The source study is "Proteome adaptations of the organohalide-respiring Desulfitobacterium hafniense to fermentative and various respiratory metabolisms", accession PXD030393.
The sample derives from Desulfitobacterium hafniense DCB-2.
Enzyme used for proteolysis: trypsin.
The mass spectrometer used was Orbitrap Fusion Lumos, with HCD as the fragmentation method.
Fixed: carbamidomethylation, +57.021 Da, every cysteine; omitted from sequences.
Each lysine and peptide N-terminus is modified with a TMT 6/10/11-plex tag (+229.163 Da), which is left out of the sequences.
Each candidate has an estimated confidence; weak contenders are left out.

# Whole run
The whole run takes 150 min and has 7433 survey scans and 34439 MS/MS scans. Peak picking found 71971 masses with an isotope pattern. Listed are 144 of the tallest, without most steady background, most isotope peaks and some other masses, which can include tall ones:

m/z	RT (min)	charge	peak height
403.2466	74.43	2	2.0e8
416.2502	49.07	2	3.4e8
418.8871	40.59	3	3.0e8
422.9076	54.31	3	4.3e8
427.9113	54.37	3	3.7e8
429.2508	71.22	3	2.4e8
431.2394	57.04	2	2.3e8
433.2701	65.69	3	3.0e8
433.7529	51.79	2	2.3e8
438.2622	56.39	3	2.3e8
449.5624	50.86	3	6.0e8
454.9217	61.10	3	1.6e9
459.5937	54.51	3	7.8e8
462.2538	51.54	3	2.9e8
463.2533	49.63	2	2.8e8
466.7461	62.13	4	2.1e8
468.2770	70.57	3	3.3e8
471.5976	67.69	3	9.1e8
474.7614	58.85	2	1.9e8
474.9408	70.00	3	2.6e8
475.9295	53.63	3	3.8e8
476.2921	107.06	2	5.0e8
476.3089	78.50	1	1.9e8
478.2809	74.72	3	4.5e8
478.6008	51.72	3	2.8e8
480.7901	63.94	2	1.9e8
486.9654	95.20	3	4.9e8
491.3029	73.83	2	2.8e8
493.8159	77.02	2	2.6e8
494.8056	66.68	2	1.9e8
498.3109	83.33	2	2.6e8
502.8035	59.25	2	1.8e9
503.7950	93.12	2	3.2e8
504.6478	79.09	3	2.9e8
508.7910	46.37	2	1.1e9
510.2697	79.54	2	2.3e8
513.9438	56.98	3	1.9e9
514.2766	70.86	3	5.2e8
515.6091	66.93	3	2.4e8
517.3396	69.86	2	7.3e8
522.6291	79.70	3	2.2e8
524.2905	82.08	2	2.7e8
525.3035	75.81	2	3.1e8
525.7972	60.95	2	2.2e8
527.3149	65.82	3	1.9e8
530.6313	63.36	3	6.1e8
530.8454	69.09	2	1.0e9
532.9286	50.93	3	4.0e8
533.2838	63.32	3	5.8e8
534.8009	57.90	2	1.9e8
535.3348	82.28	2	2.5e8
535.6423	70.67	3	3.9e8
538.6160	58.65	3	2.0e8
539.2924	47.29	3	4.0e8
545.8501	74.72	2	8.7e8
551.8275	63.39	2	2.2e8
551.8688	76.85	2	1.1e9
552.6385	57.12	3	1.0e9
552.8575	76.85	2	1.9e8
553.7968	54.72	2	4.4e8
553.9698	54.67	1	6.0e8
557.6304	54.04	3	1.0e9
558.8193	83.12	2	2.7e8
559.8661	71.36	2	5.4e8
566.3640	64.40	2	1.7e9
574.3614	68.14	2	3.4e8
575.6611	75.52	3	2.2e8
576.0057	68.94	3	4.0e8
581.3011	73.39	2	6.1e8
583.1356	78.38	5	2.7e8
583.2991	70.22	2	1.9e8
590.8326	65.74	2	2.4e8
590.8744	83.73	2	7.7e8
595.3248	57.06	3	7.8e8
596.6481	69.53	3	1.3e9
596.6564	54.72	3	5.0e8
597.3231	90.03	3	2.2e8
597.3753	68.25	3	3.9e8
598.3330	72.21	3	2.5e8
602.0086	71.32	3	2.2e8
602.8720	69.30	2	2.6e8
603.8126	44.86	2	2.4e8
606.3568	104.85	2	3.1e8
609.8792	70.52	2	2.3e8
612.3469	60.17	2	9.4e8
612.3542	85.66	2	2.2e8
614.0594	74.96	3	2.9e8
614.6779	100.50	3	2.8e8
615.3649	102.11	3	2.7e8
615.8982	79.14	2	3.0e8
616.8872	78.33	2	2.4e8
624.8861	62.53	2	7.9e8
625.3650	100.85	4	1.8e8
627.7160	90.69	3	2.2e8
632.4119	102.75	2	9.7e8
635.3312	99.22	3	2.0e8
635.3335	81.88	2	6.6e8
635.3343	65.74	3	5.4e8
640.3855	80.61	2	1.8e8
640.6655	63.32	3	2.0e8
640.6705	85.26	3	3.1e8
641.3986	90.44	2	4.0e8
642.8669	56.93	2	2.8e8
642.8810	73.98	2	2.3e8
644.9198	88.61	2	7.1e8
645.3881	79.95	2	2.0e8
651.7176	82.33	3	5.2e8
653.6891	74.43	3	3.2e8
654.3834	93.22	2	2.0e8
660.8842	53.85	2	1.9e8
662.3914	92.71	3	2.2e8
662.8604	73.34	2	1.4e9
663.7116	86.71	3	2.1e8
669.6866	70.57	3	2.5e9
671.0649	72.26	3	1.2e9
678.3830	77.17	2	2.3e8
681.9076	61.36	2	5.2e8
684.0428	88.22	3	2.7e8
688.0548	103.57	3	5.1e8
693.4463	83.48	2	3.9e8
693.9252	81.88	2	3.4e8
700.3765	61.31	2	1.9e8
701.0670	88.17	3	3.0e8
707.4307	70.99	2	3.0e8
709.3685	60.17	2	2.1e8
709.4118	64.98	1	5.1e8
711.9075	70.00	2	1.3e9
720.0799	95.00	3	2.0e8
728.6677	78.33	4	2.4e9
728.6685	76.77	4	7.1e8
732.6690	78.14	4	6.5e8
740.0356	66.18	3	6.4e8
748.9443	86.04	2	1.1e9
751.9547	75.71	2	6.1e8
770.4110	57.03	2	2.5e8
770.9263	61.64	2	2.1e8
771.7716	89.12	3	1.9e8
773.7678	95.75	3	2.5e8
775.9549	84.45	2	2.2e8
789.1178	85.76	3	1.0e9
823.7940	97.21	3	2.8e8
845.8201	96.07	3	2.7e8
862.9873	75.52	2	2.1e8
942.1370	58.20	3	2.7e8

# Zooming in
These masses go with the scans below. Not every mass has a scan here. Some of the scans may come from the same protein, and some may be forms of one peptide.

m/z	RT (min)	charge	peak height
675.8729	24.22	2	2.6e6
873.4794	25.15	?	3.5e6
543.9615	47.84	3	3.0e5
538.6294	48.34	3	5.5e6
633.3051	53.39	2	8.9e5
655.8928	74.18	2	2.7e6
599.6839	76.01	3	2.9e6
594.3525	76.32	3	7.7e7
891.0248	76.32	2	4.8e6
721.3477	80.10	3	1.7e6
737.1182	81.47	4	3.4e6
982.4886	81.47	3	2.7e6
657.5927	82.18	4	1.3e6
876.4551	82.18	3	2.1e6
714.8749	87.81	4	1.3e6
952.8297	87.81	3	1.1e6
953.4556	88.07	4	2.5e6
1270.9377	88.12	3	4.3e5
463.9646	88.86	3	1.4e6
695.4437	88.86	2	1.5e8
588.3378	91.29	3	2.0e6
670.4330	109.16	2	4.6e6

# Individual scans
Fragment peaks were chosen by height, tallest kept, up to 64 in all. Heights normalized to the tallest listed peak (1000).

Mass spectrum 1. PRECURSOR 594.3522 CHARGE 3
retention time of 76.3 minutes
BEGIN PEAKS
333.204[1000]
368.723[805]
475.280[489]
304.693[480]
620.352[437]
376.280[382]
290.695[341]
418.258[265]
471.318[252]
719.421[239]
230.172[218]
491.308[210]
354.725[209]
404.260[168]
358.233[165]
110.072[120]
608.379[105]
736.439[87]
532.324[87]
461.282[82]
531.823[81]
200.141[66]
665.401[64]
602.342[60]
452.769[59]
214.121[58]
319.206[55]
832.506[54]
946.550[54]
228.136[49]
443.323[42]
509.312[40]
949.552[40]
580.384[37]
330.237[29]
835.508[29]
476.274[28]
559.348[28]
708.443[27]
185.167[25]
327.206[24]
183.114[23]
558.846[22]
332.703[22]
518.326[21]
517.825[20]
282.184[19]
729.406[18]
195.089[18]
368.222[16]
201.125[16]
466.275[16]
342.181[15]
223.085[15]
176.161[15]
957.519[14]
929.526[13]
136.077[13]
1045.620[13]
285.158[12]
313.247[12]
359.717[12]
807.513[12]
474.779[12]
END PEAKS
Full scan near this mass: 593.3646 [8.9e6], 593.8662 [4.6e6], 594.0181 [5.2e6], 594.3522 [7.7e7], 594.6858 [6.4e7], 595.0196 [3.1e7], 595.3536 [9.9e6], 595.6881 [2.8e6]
Assignment: QLHGAVNLVEDK
Estimated probability: 99%
Protein: Ribosomal silencing factor RsfS (rsfS, B8FUR4)
Marked peaks: y1 (376.280) | y2 (491.308) | y3 (620.352) | y4 (719.421) | y5 (832.506) | y6 (946.550) | y7 (1045.620) | b1 (358.233) | b2 (471.318) | b3 (608.379) | b3++ (304.693) | b4 (665.401) | b4++ (333.204) | b5 (736.439) | b5++ (368.723) | b6 (835.508) | b6++ (418.258) | b7 (949.552) | b7++ (475.280) | b8++ (531.823) | y3-H2O (602.342) | y6-NH3 (929.526) | b5-H2O++ (359.717) | b7-H2O++ (466.275) | a1 (330.237) | a2 (443.323) | a3 (580.384) | a5 (708.443) | a6 (807.513) | HG internal (195.089) | NL-CO internal (200.141) | VN internal (214.121) | NL internal (228.136) | AVN internal (285.158) | VNL internal (327.206) | GAVN internal (342.181) | immonium H (110.072) | whole tag (230.172) | b8++ 13C (532.324)

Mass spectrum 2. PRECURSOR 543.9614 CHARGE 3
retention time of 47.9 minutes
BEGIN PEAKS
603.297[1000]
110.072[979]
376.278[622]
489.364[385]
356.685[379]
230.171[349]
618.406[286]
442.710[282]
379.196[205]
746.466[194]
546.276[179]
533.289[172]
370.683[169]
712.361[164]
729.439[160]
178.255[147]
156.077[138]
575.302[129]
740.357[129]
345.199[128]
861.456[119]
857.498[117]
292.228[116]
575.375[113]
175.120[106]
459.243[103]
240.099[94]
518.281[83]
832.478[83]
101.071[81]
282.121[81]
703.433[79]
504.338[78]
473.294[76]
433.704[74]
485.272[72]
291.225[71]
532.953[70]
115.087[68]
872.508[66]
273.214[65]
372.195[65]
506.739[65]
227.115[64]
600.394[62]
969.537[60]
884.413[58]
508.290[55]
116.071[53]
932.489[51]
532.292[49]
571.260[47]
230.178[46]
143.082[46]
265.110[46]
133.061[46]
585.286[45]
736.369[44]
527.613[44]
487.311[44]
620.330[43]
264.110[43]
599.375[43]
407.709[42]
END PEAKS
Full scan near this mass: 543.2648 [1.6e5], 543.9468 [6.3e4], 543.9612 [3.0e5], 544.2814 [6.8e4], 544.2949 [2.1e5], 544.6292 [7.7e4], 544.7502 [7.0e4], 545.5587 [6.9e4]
Assignment: unknown

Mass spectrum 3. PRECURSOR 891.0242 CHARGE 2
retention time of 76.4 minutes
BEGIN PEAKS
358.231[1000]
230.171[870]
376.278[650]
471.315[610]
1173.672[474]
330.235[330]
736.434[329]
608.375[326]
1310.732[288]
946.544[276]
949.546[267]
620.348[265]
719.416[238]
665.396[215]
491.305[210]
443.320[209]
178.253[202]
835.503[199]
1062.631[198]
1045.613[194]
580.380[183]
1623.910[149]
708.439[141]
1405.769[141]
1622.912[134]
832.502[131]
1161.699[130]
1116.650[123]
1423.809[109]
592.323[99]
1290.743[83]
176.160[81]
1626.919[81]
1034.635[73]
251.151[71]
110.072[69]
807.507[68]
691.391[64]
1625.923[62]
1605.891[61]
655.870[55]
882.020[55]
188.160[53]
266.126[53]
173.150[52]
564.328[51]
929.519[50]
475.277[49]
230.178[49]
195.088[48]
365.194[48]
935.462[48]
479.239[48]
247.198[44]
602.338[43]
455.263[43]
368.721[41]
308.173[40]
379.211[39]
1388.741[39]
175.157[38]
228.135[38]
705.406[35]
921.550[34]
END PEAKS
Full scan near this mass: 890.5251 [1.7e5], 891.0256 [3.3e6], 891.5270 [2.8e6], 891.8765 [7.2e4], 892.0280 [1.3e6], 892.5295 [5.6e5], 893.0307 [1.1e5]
Same neutral mass as scan 1, in a different charge state and at about the same time. Shared peaks include that scan's b7++, y1, y2, y3, y4, y5, y6 and y7.
Assignment: QLHGAVNLVEDK
Estimated probability: 99%
Protein: Ribosomal silencing factor RsfS (rsfS, B8FUR4)
Marked peaks: y1 (376.278) | y2 (491.305) | y3 (620.348) | y4 (719.416) | y5 (832.502) | y6 (946.544) | y7 (1045.613) | y8 (1116.650) | y9 (1173.672) | y10 (1310.732) | y10++ (655.870) | y11 (1423.809) | b1 (358.231) | b2 (471.315) | b3 (608.375) | b4 (665.396) | b5 (736.434) | b6 (835.503) | b7 (949.546) | b7++ (475.277) | b8 (1062.631) | b9 (1161.699) | b10 (1290.743) | b11 (1405.769) | y3-H2O (602.338) | y6-NH3 (929.519) | b11-NH3 (1388.741) | a1 (330.235) | a2 (443.320) | a3 (580.380) | a5 (708.439) | a6 (807.507) | a7 (921.550) | a8 (1034.635) | precursor-H2O++ (882.020) | HG internal (195.088) | NL internal (228.135) | LH internal (251.151) | HGA internal (266.126) | LHG internal (308.173) | HGAV internal (365.194) | LHGA internal (379.211) | immonium H (110.072) | whole tag (230.171)

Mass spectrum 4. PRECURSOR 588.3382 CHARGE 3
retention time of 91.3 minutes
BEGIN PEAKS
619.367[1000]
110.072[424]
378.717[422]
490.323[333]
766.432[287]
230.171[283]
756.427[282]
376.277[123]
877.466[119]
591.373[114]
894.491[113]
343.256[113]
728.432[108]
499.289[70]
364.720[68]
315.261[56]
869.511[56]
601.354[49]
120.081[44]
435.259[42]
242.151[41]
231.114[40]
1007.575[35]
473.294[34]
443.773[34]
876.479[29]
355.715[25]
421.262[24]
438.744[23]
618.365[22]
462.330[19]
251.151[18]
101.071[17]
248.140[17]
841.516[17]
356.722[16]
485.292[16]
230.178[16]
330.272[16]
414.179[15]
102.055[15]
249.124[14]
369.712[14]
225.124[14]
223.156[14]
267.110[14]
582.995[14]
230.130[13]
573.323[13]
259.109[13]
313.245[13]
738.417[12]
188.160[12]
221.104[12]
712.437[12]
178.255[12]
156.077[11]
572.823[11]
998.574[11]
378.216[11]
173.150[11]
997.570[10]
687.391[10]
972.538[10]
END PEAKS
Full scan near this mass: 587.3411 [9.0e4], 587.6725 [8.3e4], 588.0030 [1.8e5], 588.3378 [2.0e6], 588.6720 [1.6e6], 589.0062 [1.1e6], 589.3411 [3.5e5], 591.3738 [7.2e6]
Assignment: IFEHLQFENK
Estimated probability: 99%
Protein: Uncharacterized protein (Dhaf_3280, B8G2E8)
Marked peaks: y1 (376.277) | y4 (766.432) | y5 (894.491) | y6 (1007.575) | b1 (343.256) | b2 (490.323) | b3 (619.367) | b4 (756.427) | b4++ (378.717) | b5 (869.511) | b5++ (435.259) | b6 (997.570) | b6++ (499.289) | b7++ (572.823) | y2-NH3 (473.294) | y5-H2O (876.479) | y5-NH3 (877.466) | y5-H2O++ (438.744) | b3-H2O (601.354) | b4-H2O (738.417) | b4-H2O++ (369.712) | a1 (315.261) | a2 (462.330) | a3 (591.373) | a4 (728.432) | a5 (841.516) | HL-CO internal (223.156) | LQ internal (242.151) | HL internal (251.151) | EH internal (267.110) | FEH internal (414.179) | immonium Q (101.071) | immonium E (102.055) | immonium H (110.072) | immonium F (120.081) | whole tag (230.171) | b7++ 13C (573.323) | b6 13C (998.574)

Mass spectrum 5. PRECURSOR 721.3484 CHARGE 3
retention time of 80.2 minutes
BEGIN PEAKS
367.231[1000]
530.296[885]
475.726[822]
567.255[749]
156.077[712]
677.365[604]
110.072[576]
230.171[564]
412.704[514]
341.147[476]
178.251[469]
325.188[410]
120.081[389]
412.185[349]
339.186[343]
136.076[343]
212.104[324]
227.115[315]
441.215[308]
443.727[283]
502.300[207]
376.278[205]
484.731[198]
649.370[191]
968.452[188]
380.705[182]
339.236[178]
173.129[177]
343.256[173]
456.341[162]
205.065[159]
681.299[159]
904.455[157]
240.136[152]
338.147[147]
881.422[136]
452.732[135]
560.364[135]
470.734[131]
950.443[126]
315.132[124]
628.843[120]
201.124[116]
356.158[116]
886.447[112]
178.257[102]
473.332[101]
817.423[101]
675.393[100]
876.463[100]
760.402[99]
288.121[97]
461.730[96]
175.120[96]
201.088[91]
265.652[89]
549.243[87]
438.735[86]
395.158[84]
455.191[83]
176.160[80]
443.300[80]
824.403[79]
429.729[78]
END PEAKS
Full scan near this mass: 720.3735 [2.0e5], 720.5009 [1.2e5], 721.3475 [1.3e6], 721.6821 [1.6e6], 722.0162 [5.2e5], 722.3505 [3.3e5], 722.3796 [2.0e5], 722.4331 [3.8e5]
Assignment: HYFM[Oxidation]GSLAESLNPNEAH
Estimated probability: 99%
Protein: Uncharacterized protein (Dhaf_3280, B8G2E8)
Marked peaks: y1 (156.077) | y2 (227.115) | y3 (356.158) | y5 (567.255) | y6 (681.299) | b1 (367.231) | b2 (530.296) | b2++ (265.652) | b3 (677.365) | b3++ (339.186) | b4 (824.403) | b4++ (412.704) | b5 (881.422) | b5++ (441.215) | b6 (968.452) | b6++ (484.731) | y3-H2O (338.147) | y5-H2O (549.243) | b4-CH4SO (760.402) | b5-CH4SO (817.423) | b6-CH4SO (904.455) | b6-H2O (950.443) | b6-H2O++ (475.726) | a1 (339.236) | a2 (502.300) | a3 (649.370) | SL-CO internal (173.129) | AE internal (201.088) | SL internal (201.124) | M[Oxidation]G internal (205.065) | NP internal (212.104) | AES internal (288.121) | NEA internal (315.132) | LNP internal (325.188) | PNE internal (341.147) | PNEA internal (412.185) | NPNE internal (455.191) | immonium H (110.072) | immonium F (120.081) | immonium Y (136.076) | whole tag (230.171)

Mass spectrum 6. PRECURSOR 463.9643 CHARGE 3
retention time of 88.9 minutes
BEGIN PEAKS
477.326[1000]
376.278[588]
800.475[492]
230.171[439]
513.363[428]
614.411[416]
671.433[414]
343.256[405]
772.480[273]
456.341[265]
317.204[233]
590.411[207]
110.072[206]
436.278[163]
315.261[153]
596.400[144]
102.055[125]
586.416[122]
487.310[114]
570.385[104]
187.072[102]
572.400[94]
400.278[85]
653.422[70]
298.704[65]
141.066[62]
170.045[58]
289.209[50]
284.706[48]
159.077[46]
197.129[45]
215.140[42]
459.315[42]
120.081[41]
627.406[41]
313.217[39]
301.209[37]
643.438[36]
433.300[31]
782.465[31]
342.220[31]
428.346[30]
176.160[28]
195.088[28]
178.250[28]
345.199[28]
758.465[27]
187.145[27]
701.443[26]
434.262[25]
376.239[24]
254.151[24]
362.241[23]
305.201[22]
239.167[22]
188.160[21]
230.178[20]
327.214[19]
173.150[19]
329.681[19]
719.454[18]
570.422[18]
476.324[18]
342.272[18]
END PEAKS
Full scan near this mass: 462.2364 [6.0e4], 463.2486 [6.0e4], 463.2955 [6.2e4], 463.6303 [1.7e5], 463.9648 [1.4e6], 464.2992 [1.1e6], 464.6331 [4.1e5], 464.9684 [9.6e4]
Assignment: ILGTGELTK
Estimated probability: 99%
Protein: Large ribosomal subunit protein uL15 (rplO, B8G1Y5)
Marked peaks: y1 (376.278) | y2 (477.326) | y2++ (239.167) | y3 (590.411) | y4 (719.454) | b1 (343.256) | b2 (456.341) | b3 (513.363) | b4 (614.411) | b5 (671.433) | b6 (800.475) | y2-H2O (459.315) | y3-H2O (572.400) | y4-H2O (701.443) | y5-H2O (758.465) | b4-H2O (596.400) | b5-H2O (653.422) | b6-H2O (782.465) | a1 (315.261) | a2 (428.346) | a4 (586.416) | a5 (643.438) | a6 (772.480) | GT-H2O internal (141.066) | GT internal (159.077) | GE internal (187.072) | LT-CO internal (187.145) | LT-H2O internal (197.129) | LT internal (215.140) | immonium E (102.055) | whole tag (230.171)

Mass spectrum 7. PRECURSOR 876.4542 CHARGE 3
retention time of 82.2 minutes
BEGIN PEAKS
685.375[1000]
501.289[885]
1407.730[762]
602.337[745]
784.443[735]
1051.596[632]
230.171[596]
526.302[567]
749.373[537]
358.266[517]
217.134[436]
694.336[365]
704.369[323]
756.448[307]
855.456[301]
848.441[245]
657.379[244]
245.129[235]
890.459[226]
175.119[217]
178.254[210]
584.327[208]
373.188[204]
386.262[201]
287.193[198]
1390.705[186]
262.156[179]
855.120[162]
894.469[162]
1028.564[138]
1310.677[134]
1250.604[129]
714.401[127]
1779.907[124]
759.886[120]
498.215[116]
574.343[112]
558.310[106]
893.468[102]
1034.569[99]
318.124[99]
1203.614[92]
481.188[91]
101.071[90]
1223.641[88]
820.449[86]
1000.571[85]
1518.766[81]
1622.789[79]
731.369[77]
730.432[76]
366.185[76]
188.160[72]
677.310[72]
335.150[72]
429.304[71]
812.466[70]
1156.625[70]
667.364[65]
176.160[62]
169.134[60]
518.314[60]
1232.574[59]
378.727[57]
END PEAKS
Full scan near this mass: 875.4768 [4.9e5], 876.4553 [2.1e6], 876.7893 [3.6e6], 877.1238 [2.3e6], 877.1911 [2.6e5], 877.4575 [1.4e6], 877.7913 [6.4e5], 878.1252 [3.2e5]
Assignment: GVDTM[Oxidation]VPFQPSGDKPVYCR
Estimated probability: 99%
Protein: Uncharacterized protein (Dhaf_0281, B8G0T0)
Marked peaks: y1 (175.119) | y2 (335.150) | y3 (498.215) | y5 (694.336) | y6 (1051.596) | y6++ (526.302) | y8 (1223.641) | y9 (1310.677) | y10 (1407.730) | y10++ (704.369) | y13 (1779.907) | y13++ (890.459) | b1 (287.193) | b2 (386.262) | b3 (501.289) | b4 (602.337) | b5 (749.373) | b6 (848.441) | y2-NH3 (318.124) | y3-NH3 (481.188) | y5-NH3 (677.310) | y6-NH3 (1034.569) | y10-NH3 (1390.705) | y11-NH3 (1518.766) | y11-NH3++ (759.886) | b4-H2O (584.327) | b5-CH4SO (685.375) | b5-H2O (731.369) | b6-CH4SO (784.443) | b8-CH4SO (1028.564) | b9-CH4SO (1156.625) | a2 (358.266) | a4 (574.343) | a6 (820.449) | precursor-CH4SO+++ (855.120) | PF-CO internal (217.134) | PF internal (245.129) | PFQ internal (373.188) | PSGDK internal (714.401) | immonium Q (101.071) | whole tag (230.171) | precursor-CH4SO+++ 13C (855.456)

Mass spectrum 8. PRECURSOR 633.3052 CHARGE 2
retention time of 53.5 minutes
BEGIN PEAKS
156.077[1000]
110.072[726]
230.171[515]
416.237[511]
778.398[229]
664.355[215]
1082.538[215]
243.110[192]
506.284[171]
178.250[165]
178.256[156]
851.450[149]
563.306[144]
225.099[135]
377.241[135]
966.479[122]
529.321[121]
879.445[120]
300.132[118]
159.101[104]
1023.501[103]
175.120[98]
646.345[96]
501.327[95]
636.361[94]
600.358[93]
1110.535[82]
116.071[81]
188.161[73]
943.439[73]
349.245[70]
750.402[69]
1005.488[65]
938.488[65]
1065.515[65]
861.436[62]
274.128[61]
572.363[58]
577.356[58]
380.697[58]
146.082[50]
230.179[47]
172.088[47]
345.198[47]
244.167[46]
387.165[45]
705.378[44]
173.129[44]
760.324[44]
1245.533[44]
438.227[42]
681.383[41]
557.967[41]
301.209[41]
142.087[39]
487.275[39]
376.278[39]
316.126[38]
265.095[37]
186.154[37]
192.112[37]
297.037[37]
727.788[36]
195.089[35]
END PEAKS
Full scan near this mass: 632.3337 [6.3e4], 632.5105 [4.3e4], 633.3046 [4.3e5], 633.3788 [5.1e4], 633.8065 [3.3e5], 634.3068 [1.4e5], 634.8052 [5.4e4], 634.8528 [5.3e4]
Assignment: no confident match

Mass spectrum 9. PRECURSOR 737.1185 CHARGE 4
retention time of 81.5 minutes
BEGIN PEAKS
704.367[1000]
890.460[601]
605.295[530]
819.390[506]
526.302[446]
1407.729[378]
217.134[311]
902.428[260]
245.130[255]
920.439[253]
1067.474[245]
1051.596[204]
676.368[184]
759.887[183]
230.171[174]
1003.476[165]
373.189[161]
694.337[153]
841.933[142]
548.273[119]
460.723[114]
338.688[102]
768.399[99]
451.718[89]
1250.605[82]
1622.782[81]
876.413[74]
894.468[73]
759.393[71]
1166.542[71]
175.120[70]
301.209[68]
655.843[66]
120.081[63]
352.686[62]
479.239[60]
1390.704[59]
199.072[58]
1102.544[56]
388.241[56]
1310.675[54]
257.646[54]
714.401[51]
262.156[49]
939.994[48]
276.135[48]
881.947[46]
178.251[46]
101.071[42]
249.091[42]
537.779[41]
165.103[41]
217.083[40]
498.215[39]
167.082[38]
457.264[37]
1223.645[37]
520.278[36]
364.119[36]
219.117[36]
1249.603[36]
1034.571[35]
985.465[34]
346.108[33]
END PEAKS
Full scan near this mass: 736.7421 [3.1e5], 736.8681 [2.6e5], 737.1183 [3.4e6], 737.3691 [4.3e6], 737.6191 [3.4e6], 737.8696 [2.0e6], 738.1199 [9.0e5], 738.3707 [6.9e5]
Against scan 7, the neutral mass is about 318.10 Da heavier. Recurring here: scan 7's y3, y5, y6, y6++, y8, y9, y10 and y13++. Shifted by that mass: that scan's b1 to 605.295 (b4 here), b2 to 704.367 (b5 here), b3 to 819.390 (b6 here), b4 to 920.439 (b7 here), b5 to 1067.474 (b8 here).
Assignment: ASCGVDTM[Oxidation]VPFQPSGDKPVYCR
Estimated probability: 99%
Protein: Uncharacterized protein (Dhaf_0281, B8G0T0)
Marked peaks: y1 (175.120) | y3 (498.215) | y5 (694.337) | y6 (1051.596) | y6++ (526.302) | y8 (1223.645) | y9 (1310.675) | y9++ (655.843) | y10 (1407.729) | y11++ (768.399) | y12++ (841.933) | y13++ (890.460) | y14++ (939.994) | b1 (301.209) | b2 (388.241) | b3 (548.273) | b4 (605.295) | b5 (704.367) | b6 (819.390) | b7 (920.439) | b8 (1067.474) | b9 (1166.542) | y6-NH3 (1034.571) | y10-NH3 (1390.704) | y11-H2O++ (759.393) | y11-NH3++ (759.887) | y13-NH3++ (881.947) | b7-H2O (902.428) | b8-CH4SO (1003.476) | b9-CH4SO (1102.544) | a3 (520.278) | a5 (676.368) | DT-H2O internal (199.072) | DT internal (217.083) | PF-CO internal (217.134) | PF internal (245.130) | TM[Oxidation] internal (249.091) | FQ internal (276.135) | DTM[Oxidation]-H2O internal (346.108) | DTM[Oxidation] internal (364.119) | PFQ internal (373.189) | PSGDK internal (714.401) | immonium Q (101.071) | immonium F (120.081) | whole tag (230.171)

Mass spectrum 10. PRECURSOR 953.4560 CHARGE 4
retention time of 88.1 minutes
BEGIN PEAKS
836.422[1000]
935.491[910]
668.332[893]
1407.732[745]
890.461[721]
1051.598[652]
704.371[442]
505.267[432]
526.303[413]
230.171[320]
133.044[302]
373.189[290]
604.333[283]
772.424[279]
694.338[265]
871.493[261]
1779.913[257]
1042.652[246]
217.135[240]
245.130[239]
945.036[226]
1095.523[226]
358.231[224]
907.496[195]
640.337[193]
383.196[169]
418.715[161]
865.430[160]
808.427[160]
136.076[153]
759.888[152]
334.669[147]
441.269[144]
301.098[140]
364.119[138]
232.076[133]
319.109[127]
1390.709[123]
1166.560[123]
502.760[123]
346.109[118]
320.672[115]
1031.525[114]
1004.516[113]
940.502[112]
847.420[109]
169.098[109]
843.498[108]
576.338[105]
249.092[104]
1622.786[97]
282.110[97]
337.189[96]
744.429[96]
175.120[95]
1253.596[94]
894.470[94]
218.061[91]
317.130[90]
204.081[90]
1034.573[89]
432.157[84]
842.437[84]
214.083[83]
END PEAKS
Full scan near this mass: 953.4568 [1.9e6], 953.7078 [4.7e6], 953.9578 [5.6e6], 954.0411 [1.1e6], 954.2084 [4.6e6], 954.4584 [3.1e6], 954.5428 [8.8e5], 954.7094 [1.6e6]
Against scan 9, this peptide measures about 865.35 Da heavier. Shared peaks include that scan's y1, y5, y6, y6++, y10 and y13++. Moved by the same mass: that scan's b1 to 1166.560 (b8 here), b2 to 1253.596 (b9 here).
Assignment: QM[Oxidation]YPAVCASCGVDTM[Oxidation]VPFQPSGDKPVYCR
Estimated probability: 90%
Protein: Uncharacterized protein (Dhaf_0281, B8G0T0)
Marked peaks: y1 (175.120) | y5 (694.338) | y6 (1051.598) | y6++ (526.303) | y10 (1407.732) | y10++ (704.371) | y13 (1779.913) | y13++ (890.461) | b1 (358.231) | b2 (505.267) | b3 (668.332) | b5 (836.422) | b6 (935.491) | b7 (1095.523) | b8 (1166.560) | b9 (1253.596) | y6-NH3 (1034.573) | y10-NH3 (1390.709) | y11-NH3++ (759.888) | y15-H2O++ (1004.516) | b2-CH4SO (441.269) | b3-CH4SO (604.333) | b5-CH4SO (772.424) | b6-CH4SO (871.493) | b7-CH4SO (1031.525) | a3 (640.337) | a5 (808.427) | a6 (907.496) | PA internal (169.098) | CA-CO internal (204.081) | PF-CO internal (217.135) | CG internal (218.061) | CA internal (232.076) | PF internal (245.130) | TM[Oxidation] internal (249.092) | CAS-H2O internal (301.098) | CGV internal (317.130) | CAS internal (319.109) | DTM[Oxidation]-H2O internal (346.109) | DTM[Oxidation] internal (364.119) | PFQ internal (373.189) | CGVD internal (432.157) | immonium C(cam) (133.044) | immonium Y (136.076) | whole tag (230.171)

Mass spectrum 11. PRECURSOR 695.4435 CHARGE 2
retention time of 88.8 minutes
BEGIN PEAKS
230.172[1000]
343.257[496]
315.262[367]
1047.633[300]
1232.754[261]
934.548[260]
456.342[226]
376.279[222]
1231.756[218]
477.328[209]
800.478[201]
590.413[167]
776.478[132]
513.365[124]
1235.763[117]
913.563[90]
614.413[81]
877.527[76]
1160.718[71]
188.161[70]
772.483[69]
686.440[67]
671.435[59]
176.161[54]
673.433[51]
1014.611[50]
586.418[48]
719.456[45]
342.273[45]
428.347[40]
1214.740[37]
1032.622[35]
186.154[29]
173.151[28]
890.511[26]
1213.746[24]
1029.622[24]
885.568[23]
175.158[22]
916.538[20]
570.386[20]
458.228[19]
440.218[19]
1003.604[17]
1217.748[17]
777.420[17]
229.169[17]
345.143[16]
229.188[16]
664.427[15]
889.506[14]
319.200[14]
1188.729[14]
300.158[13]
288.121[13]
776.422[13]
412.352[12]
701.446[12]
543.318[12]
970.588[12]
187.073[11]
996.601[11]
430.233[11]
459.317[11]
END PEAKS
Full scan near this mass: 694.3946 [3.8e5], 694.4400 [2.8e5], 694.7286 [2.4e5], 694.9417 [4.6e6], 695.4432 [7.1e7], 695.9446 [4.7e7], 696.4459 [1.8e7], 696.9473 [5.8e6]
The same neutral mass as scan 6, at another charge and at about the same time. The peaks in common include that scan's b3, b4, b5, b6, y1, y2, y3 and y4.
Assignment: ILGTGELTK
Estimated probability: 99%
Protein: Large ribosomal subunit protein uL15 (rplO, B8G1Y5)
Marked peaks: y1 (376.279) | y2 (477.328) | y3 (590.413) | y4 (719.456) | y5 (776.478) | y6 (877.527) | y7 (934.548) | y8 (1047.633) | b1 (343.257) | b2 (456.342) | b3 (513.365) | b4 (614.413) | b5 (671.435) | b6 (800.478) | b7 (913.563) | b8 (1014.611) | y2-H2O (459.317) | y4-H2O (701.446) | y7-H2O (916.538) | y8-H2O (1029.622) | b8-H2O (996.601) | a1 (315.262) | a2 (428.347) | a4 (586.418) | a6 (772.483) | a7 (885.568) | precursor-H2O++ (686.440) | GE internal (187.073) | TGE internal (288.121) | GEL internal (300.158) | GTGE internal (345.143) | whole tag (230.172)

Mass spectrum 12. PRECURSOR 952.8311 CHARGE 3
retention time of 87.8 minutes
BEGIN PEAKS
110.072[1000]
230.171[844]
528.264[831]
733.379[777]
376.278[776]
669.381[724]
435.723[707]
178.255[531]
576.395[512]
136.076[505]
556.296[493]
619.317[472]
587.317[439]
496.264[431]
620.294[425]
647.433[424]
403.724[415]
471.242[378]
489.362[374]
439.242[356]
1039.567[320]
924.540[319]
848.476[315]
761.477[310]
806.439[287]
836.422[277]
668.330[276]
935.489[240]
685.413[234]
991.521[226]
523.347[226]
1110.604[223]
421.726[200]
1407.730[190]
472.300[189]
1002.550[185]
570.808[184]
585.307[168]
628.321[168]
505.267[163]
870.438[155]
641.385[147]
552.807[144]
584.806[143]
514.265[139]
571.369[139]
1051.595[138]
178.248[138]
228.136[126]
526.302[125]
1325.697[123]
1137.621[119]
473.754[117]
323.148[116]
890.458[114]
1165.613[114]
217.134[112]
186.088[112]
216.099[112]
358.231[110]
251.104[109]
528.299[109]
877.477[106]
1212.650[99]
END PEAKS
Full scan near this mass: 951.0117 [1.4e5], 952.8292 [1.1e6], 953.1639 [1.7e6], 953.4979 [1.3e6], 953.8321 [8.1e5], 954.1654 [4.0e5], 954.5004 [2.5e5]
Assignment: M[Oxidation]NELHANISYLNTADYNASIK
Estimated probability: 99%
Protein: Uncharacterized protein (Dhaf_0623, B8FV43)
Marked peaks: y1 (376.278) | y2 (489.362) | y3 (576.395) | y4 (647.433) | y5 (761.477) | y6 (924.540) | y7 (1039.567) | y8 (1110.604) | y10 (1325.697) | b3 (620.294) | b4 (733.379) | b5 (870.438) | b5++ (435.723) | b6++ (471.242) | b7++ (528.264) | b8++ (584.806) | b9++ (628.321) | y13-NH3++ (836.422) | b3-CH4SO (556.296) | b4-CH4SO (669.381) | b5-CH4SO (806.439) | b6-CH4SO (877.477) | b7-CH4SO (991.521) | b9-H2O++ (619.317) | AN internal (186.088) | NT internal (216.099) | NI internal (228.136) | SY internal (251.104) | HAN internal (323.148) | immonium H (110.072) | immonium Y (136.076) | whole tag (230.171) | b8++ 13C (585.307)
Likely co-fragmented peptide: QM[Oxidation]YPAVCASCGVDTM[Oxidation]VPFQPSGDKPVYCR, 4+, precursor 953.46. Ions: b2 (505.267) | b3 (668.330) | b6 (935.489) | y6 (1051.595) | y10 (1407.730)

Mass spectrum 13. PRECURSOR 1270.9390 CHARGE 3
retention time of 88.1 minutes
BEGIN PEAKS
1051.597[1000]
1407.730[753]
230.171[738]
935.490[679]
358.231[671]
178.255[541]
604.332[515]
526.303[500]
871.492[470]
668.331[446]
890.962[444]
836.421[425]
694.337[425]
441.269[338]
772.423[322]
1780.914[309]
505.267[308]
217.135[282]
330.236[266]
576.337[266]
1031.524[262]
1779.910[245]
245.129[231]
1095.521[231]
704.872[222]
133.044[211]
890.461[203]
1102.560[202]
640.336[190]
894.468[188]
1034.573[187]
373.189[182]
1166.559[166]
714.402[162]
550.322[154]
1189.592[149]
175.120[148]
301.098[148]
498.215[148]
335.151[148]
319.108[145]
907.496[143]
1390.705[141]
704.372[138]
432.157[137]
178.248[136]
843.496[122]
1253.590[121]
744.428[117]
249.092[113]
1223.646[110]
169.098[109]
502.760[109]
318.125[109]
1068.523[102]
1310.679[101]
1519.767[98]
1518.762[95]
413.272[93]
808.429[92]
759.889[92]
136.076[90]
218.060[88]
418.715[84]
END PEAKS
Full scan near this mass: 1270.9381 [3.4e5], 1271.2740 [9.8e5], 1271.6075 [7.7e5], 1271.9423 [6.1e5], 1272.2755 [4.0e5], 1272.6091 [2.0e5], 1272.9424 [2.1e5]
The same neutral mass as scan 10, at another charge and at about the same time. Shared peaks include scan 10's y1, y5, y6, y6++, y10, y10++, y13 and y13++.
Assignment: QM[Oxidation]YPAVCASCGVDTM[Oxidation]VPFQPSGDKPVYCR
Estimated probability: 99%
Protein: Uncharacterized protein (Dhaf_0281, B8G0T0)
Marked peaks: y1 (175.120) | y2 (335.151) | y3 (498.215) | y5 (694.337) | y6 (1051.597) | y6++ (526.303) | y8 (1223.646) | y9 (1310.679) | y10 (1407.730) | y10++ (704.372) | y13 (1779.910) | y13++ (890.461) | b1 (358.231) | b2 (505.267) | b3 (668.331) | b5 (836.421) | b6 (935.490) | b7 (1095.521) | b8 (1166.559) | b9 (1253.590) | y2-NH3 (318.125) | y6-NH3 (1034.573) | y10-NH3 (1390.705) | y11-NH3 (1518.762) | y11-NH3++ (759.889) | b2-CH4SO (441.269) | b3-CH4SO (604.332) | b5-CH4SO (772.423) | b6-CH4SO (871.492) | b7-CH4SO (1031.524) | b8-CH4SO (1102.560) | b9-CH4SO (1189.592) | a1 (330.236) | a3 (640.336) | a5 (808.429) | a6 (907.496) | PA internal (169.098) | PF-CO internal (217.135) | CG internal (218.060) | PF internal (245.129) | TM[Oxidation] internal (249.092) | CAS-H2O internal (301.098) | CAS internal (319.108) | PFQ internal (373.189) | CGVD internal (432.157) | PSGDK internal (714.402) | immonium C(cam) (133.044) | immonium Y (136.076) | whole tag (230.171) | y10++ 13C (704.872) | y11-NH3 13C (1519.767) | y13 13C (1780.914)

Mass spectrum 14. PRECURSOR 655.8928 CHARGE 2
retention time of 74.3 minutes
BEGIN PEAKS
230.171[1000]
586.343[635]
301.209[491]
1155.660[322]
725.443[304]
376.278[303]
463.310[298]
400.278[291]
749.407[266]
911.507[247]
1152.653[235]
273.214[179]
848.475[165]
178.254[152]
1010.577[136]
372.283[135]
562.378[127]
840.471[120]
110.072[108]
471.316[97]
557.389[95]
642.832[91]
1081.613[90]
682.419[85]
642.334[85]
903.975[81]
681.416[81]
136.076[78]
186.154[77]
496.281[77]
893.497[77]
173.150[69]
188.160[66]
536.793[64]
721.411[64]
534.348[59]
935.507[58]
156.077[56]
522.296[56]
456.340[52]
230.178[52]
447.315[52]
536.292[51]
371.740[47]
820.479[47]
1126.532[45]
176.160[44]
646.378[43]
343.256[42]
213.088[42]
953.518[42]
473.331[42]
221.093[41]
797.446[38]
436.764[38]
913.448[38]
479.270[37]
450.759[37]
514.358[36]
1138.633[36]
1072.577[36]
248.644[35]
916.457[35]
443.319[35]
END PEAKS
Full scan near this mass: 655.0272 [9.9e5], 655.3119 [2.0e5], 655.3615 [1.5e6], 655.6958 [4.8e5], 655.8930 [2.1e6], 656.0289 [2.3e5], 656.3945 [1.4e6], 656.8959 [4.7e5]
Assignment: AVADYVSK
Estimated probability: 99%
Protein: Uncharacterized protein (Dhaf_0623, B8FV43)
Marked peaks: y1 (376.278) | y2 (463.310) | y3 (562.378) | y4 (725.443) | y5 (840.471) | y6 (911.507) | y7 (1010.577) | b1 (301.209) | b2 (400.278) | b3 (471.316) | b4 (586.343) | b5 (749.407) | b6 (848.475) | b7 (935.507) | y6-H2O (893.497) | a1 (273.214) | a2 (372.283) | a3 (443.319) | a5 (721.411) | a6 (820.479) | immonium Y (136.076) | whole tag (230.171)

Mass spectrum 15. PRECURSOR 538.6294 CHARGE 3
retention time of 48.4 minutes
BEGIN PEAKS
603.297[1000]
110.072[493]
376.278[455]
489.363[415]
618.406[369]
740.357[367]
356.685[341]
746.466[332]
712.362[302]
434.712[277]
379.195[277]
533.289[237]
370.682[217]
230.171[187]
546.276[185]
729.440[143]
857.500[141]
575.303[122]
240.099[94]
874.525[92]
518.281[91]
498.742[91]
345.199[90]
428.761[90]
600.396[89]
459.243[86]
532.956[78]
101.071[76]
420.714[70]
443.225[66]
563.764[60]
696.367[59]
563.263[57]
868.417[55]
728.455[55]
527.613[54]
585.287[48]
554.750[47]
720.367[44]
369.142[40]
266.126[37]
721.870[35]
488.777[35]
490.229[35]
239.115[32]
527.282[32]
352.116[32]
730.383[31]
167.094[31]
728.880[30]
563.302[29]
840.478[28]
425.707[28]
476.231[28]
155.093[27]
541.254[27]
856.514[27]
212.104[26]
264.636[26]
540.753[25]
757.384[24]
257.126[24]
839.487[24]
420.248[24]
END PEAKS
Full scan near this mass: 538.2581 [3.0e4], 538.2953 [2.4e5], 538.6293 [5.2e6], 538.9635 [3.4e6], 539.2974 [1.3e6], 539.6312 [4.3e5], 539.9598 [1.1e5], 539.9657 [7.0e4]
Assignment: DNSGHQQELK
Estimated probability: 99%
Protein: GHMP kinase (Dhaf_1308, B8G246)
Marked peaks: y1 (376.278) | y2 (489.363) | y3 (618.406) | y4 (746.466) | y5 (874.525) | b1 (345.199) | b2 (459.243) | b3 (546.276) | b4 (603.297) | b5 (740.357) | b5++ (370.682) | b6 (868.417) | b6++ (434.712) | b7++ (498.742) | b8++ (563.263) | y3-H2O (600.396) | y4-H2O (728.455) | y4-NH3 (729.440) | y5-H2O (856.514) | y5-NH3 (857.500) | y5-H2O++ (428.761) | b4-H2O (585.287) | b6-H2O++ (425.707) | b7-NH3++ (490.229) | b8-NH3++ (554.750) | a3 (518.281) | a4 (575.303) | a5 (712.362) | precursor-NH3+++ (532.956) | QQ internal (257.126) | HQ internal (266.126) | immonium Q (101.071) | immonium H (110.072) | whole tag (230.171) | b8++ 13C (563.764)

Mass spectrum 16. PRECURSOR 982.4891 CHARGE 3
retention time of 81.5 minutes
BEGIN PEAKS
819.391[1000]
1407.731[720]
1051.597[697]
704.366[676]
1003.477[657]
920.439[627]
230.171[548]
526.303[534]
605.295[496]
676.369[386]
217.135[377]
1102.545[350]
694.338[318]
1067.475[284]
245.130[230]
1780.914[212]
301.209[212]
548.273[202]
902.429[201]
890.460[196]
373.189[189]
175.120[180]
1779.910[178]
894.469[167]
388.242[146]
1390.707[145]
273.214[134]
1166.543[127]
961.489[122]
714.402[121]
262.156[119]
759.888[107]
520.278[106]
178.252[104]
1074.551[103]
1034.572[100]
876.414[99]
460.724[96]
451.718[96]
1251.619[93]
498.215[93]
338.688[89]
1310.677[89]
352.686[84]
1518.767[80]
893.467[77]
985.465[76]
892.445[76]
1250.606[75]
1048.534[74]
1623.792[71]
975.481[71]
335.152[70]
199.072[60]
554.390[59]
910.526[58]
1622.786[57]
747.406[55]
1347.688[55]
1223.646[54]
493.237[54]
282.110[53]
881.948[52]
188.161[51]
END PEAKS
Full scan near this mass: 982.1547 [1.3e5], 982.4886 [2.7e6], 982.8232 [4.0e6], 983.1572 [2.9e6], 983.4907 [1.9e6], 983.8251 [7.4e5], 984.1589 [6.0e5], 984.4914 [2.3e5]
The same neutral mass as scan 9, at another charge and at about the same time. The peaks in common include that scan's y3, y5, y6, y6++, y8, y9, y10 and y13++.
Assignment: ASCGVDTM[Oxidation]VPFQPSGDKPVYCR
Estimated probability: 99%
Protein: Uncharacterized protein (Dhaf_0281, B8G0T0)
Marked peaks: y1 (175.120) | y2 (335.152) | y3 (498.215) | y5 (694.338) | y6 (1051.597) | y6++ (526.303) | y8 (1223.646) | y9 (1310.677) | y10 (1407.731) | y13 (1779.910) | y13++ (890.460) | b1 (301.209) | b2 (388.242) | b3 (548.273) | b4 (605.295) | b5 (704.366) | b6 (819.391) | b7 (920.439) | b8 (1067.475) | b9 (1166.543) | y6-NH3 (1034.572) | y10-NH3 (1390.707) | y11-NH3 (1518.767) | y11-NH3++ (759.888) | y13-NH3++ (881.948) | b7-H2O (902.429) | b8-CH4SO (1003.477) | b9-CH4SO (1102.545) | a1 (273.214) | a3 (520.278) | a5 (676.369) | a7 (892.445) | PF-CO internal (217.135) | PF internal (245.130) | PFQ internal (373.189) | KPV internal (554.390) | PSGDK internal (714.402) | whole tag (230.171) | y13 13C (1780.914)

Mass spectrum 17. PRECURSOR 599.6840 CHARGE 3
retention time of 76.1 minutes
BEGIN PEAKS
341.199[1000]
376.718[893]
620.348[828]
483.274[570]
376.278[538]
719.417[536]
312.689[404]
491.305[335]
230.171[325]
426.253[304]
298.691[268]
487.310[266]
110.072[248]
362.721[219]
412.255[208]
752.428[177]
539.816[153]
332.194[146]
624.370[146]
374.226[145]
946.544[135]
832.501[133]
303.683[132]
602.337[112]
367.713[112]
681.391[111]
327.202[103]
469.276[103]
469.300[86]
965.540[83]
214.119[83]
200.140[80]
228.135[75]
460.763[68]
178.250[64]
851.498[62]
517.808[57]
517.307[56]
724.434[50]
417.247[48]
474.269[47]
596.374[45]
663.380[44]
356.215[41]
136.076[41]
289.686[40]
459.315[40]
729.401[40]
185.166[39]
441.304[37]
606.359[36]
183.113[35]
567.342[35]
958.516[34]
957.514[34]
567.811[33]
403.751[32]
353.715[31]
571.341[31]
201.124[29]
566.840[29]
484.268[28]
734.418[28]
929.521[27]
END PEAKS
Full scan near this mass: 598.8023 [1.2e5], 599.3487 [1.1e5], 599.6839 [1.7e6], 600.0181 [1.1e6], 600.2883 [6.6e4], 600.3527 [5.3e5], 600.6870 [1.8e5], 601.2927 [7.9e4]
Assignment: no reliable match

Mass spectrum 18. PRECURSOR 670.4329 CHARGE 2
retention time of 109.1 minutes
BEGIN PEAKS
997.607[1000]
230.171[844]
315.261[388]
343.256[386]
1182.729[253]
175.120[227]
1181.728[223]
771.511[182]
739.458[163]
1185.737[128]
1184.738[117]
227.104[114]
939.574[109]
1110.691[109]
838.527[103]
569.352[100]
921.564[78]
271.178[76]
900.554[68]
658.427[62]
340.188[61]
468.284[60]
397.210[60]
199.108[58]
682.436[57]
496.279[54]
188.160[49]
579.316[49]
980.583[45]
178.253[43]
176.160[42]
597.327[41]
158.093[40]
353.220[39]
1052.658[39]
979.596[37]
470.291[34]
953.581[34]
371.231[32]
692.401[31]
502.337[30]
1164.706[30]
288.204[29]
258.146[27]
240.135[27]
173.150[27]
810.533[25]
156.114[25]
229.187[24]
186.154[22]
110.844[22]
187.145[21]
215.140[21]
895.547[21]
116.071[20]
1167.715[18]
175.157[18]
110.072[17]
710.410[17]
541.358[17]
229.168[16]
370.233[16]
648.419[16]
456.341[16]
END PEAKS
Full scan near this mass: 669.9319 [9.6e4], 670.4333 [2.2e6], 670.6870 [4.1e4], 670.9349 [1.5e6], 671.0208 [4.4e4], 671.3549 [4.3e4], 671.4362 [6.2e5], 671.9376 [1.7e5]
Assignment: LPELGVTILR
Estimated probability: 99%
Protein: Ribosomal silencing factor RsfS (rsfS, B8FUR4)
Marked peaks: y1 (175.120) | y2 (288.204) | y4 (502.337) | y6 (658.427) | y7 (771.511) | y8 (900.554) | y9 (997.607) | b1 (343.256) | b3 (569.352) | b4 (682.436) | b5 (739.458) | b6 (838.527) | b7 (939.574) | b8 (1052.658) | y1-NH3 (158.093) | y2-NH3 (271.178) | y9-H2O (979.596) | y9-NH3 (980.583) | b7-H2O (921.564) | a1 (315.261) | a3 (541.358) | a6 (810.533) | TI-CO internal (187.145) | PE-CO internal (199.108) | TI internal (215.140) | PE internal (227.104) | GVT-H2O internal (240.135) | GVT internal (258.146) | PEL internal (340.188) | LGVT internal (371.231) | PELG internal (397.210) | PELGV internal (496.279) | PELGVT internal (597.327) | whole tag (230.171)

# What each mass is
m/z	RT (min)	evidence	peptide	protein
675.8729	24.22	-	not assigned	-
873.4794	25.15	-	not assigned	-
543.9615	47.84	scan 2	not assigned	-
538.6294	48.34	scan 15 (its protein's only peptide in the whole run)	DNSGHQQELK	GHMP kinase (B8G246) (rests on one peptide)
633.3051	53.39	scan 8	not assigned	-
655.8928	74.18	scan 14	AVADYVSK	Uncharacterized protein (B8FV43)
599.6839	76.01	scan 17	not assigned	-
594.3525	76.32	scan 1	QLHGAVNLVEDK	rsfS
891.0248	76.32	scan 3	QLHGAVNLVEDK	rsfS
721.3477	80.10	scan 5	HYFM[Oxidation]GSLAESLNPNEAH	Uncharacterized protein (B8G2E8)
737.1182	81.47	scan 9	ASCGVDTM[Oxidation]VPFQPSGDKPVYCR	Uncharacterized protein (B8G0T0)
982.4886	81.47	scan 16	ASCGVDTM[Oxidation]VPFQPSGDKPVYCR	Uncharacterized protein (B8G0T0)
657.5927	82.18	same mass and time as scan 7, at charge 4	GVDTM[Oxidation]VPFQPSGDKPVYCR	Uncharacterized protein (B8G0T0)
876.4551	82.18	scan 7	GVDTM[Oxidation]VPFQPSGDKPVYCR	Uncharacterized protein (B8G0T0)
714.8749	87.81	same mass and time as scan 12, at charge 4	M[Oxidation]NELHANISYLNTADYNASIK	Uncharacterized protein (B8FV43)
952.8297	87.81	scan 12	M[Oxidation]NELHANISYLNTADYNASIK	Uncharacterized protein (B8FV43)
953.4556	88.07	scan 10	QM[Oxidation]YPAVCASCGVDTM[Oxidation]VPFQPSGDKPVYCR	Uncharacterized protein (B8G0T0)
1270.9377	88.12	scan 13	QM[Oxidation]YPAVCASCGVDTM[Oxidation]VPFQPSGDKPVYCR	Uncharacterized protein (B8G0T0)
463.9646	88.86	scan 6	ILGTGELTK	rplO
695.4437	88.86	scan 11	ILGTGELTK	rplO
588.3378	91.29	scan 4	IFEHLQFENK	Uncharacterized protein (B8G2E8)
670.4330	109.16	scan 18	LPELGVTILR	rsfS

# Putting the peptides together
- Scans 1, 3 and 18: 2 peptides of Ribosomal silencing factor RsfS (rsfS, B8FUR4). These scans cover residues 6-17 and 59-68 of its 112 residues.
- Scans 4 and 5: 2 peptides of Uncharacterized protein (Dhaf_3280, B8G2E8). These scans cover residues 76-92 and 327-336 of its 369 residues.
- Scans 7, 9, 10, 13 and 16: 3 peptides of Uncharacterized protein (Dhaf_0281, B8G0T0). These scans cover residues 62-90 of its 99 residues.
- Scans 12 and 14: 2 peptides of Uncharacterized protein (Dhaf_0623, B8FV43). These scans cover residues 64-71 and 302-322 of its 339 residues.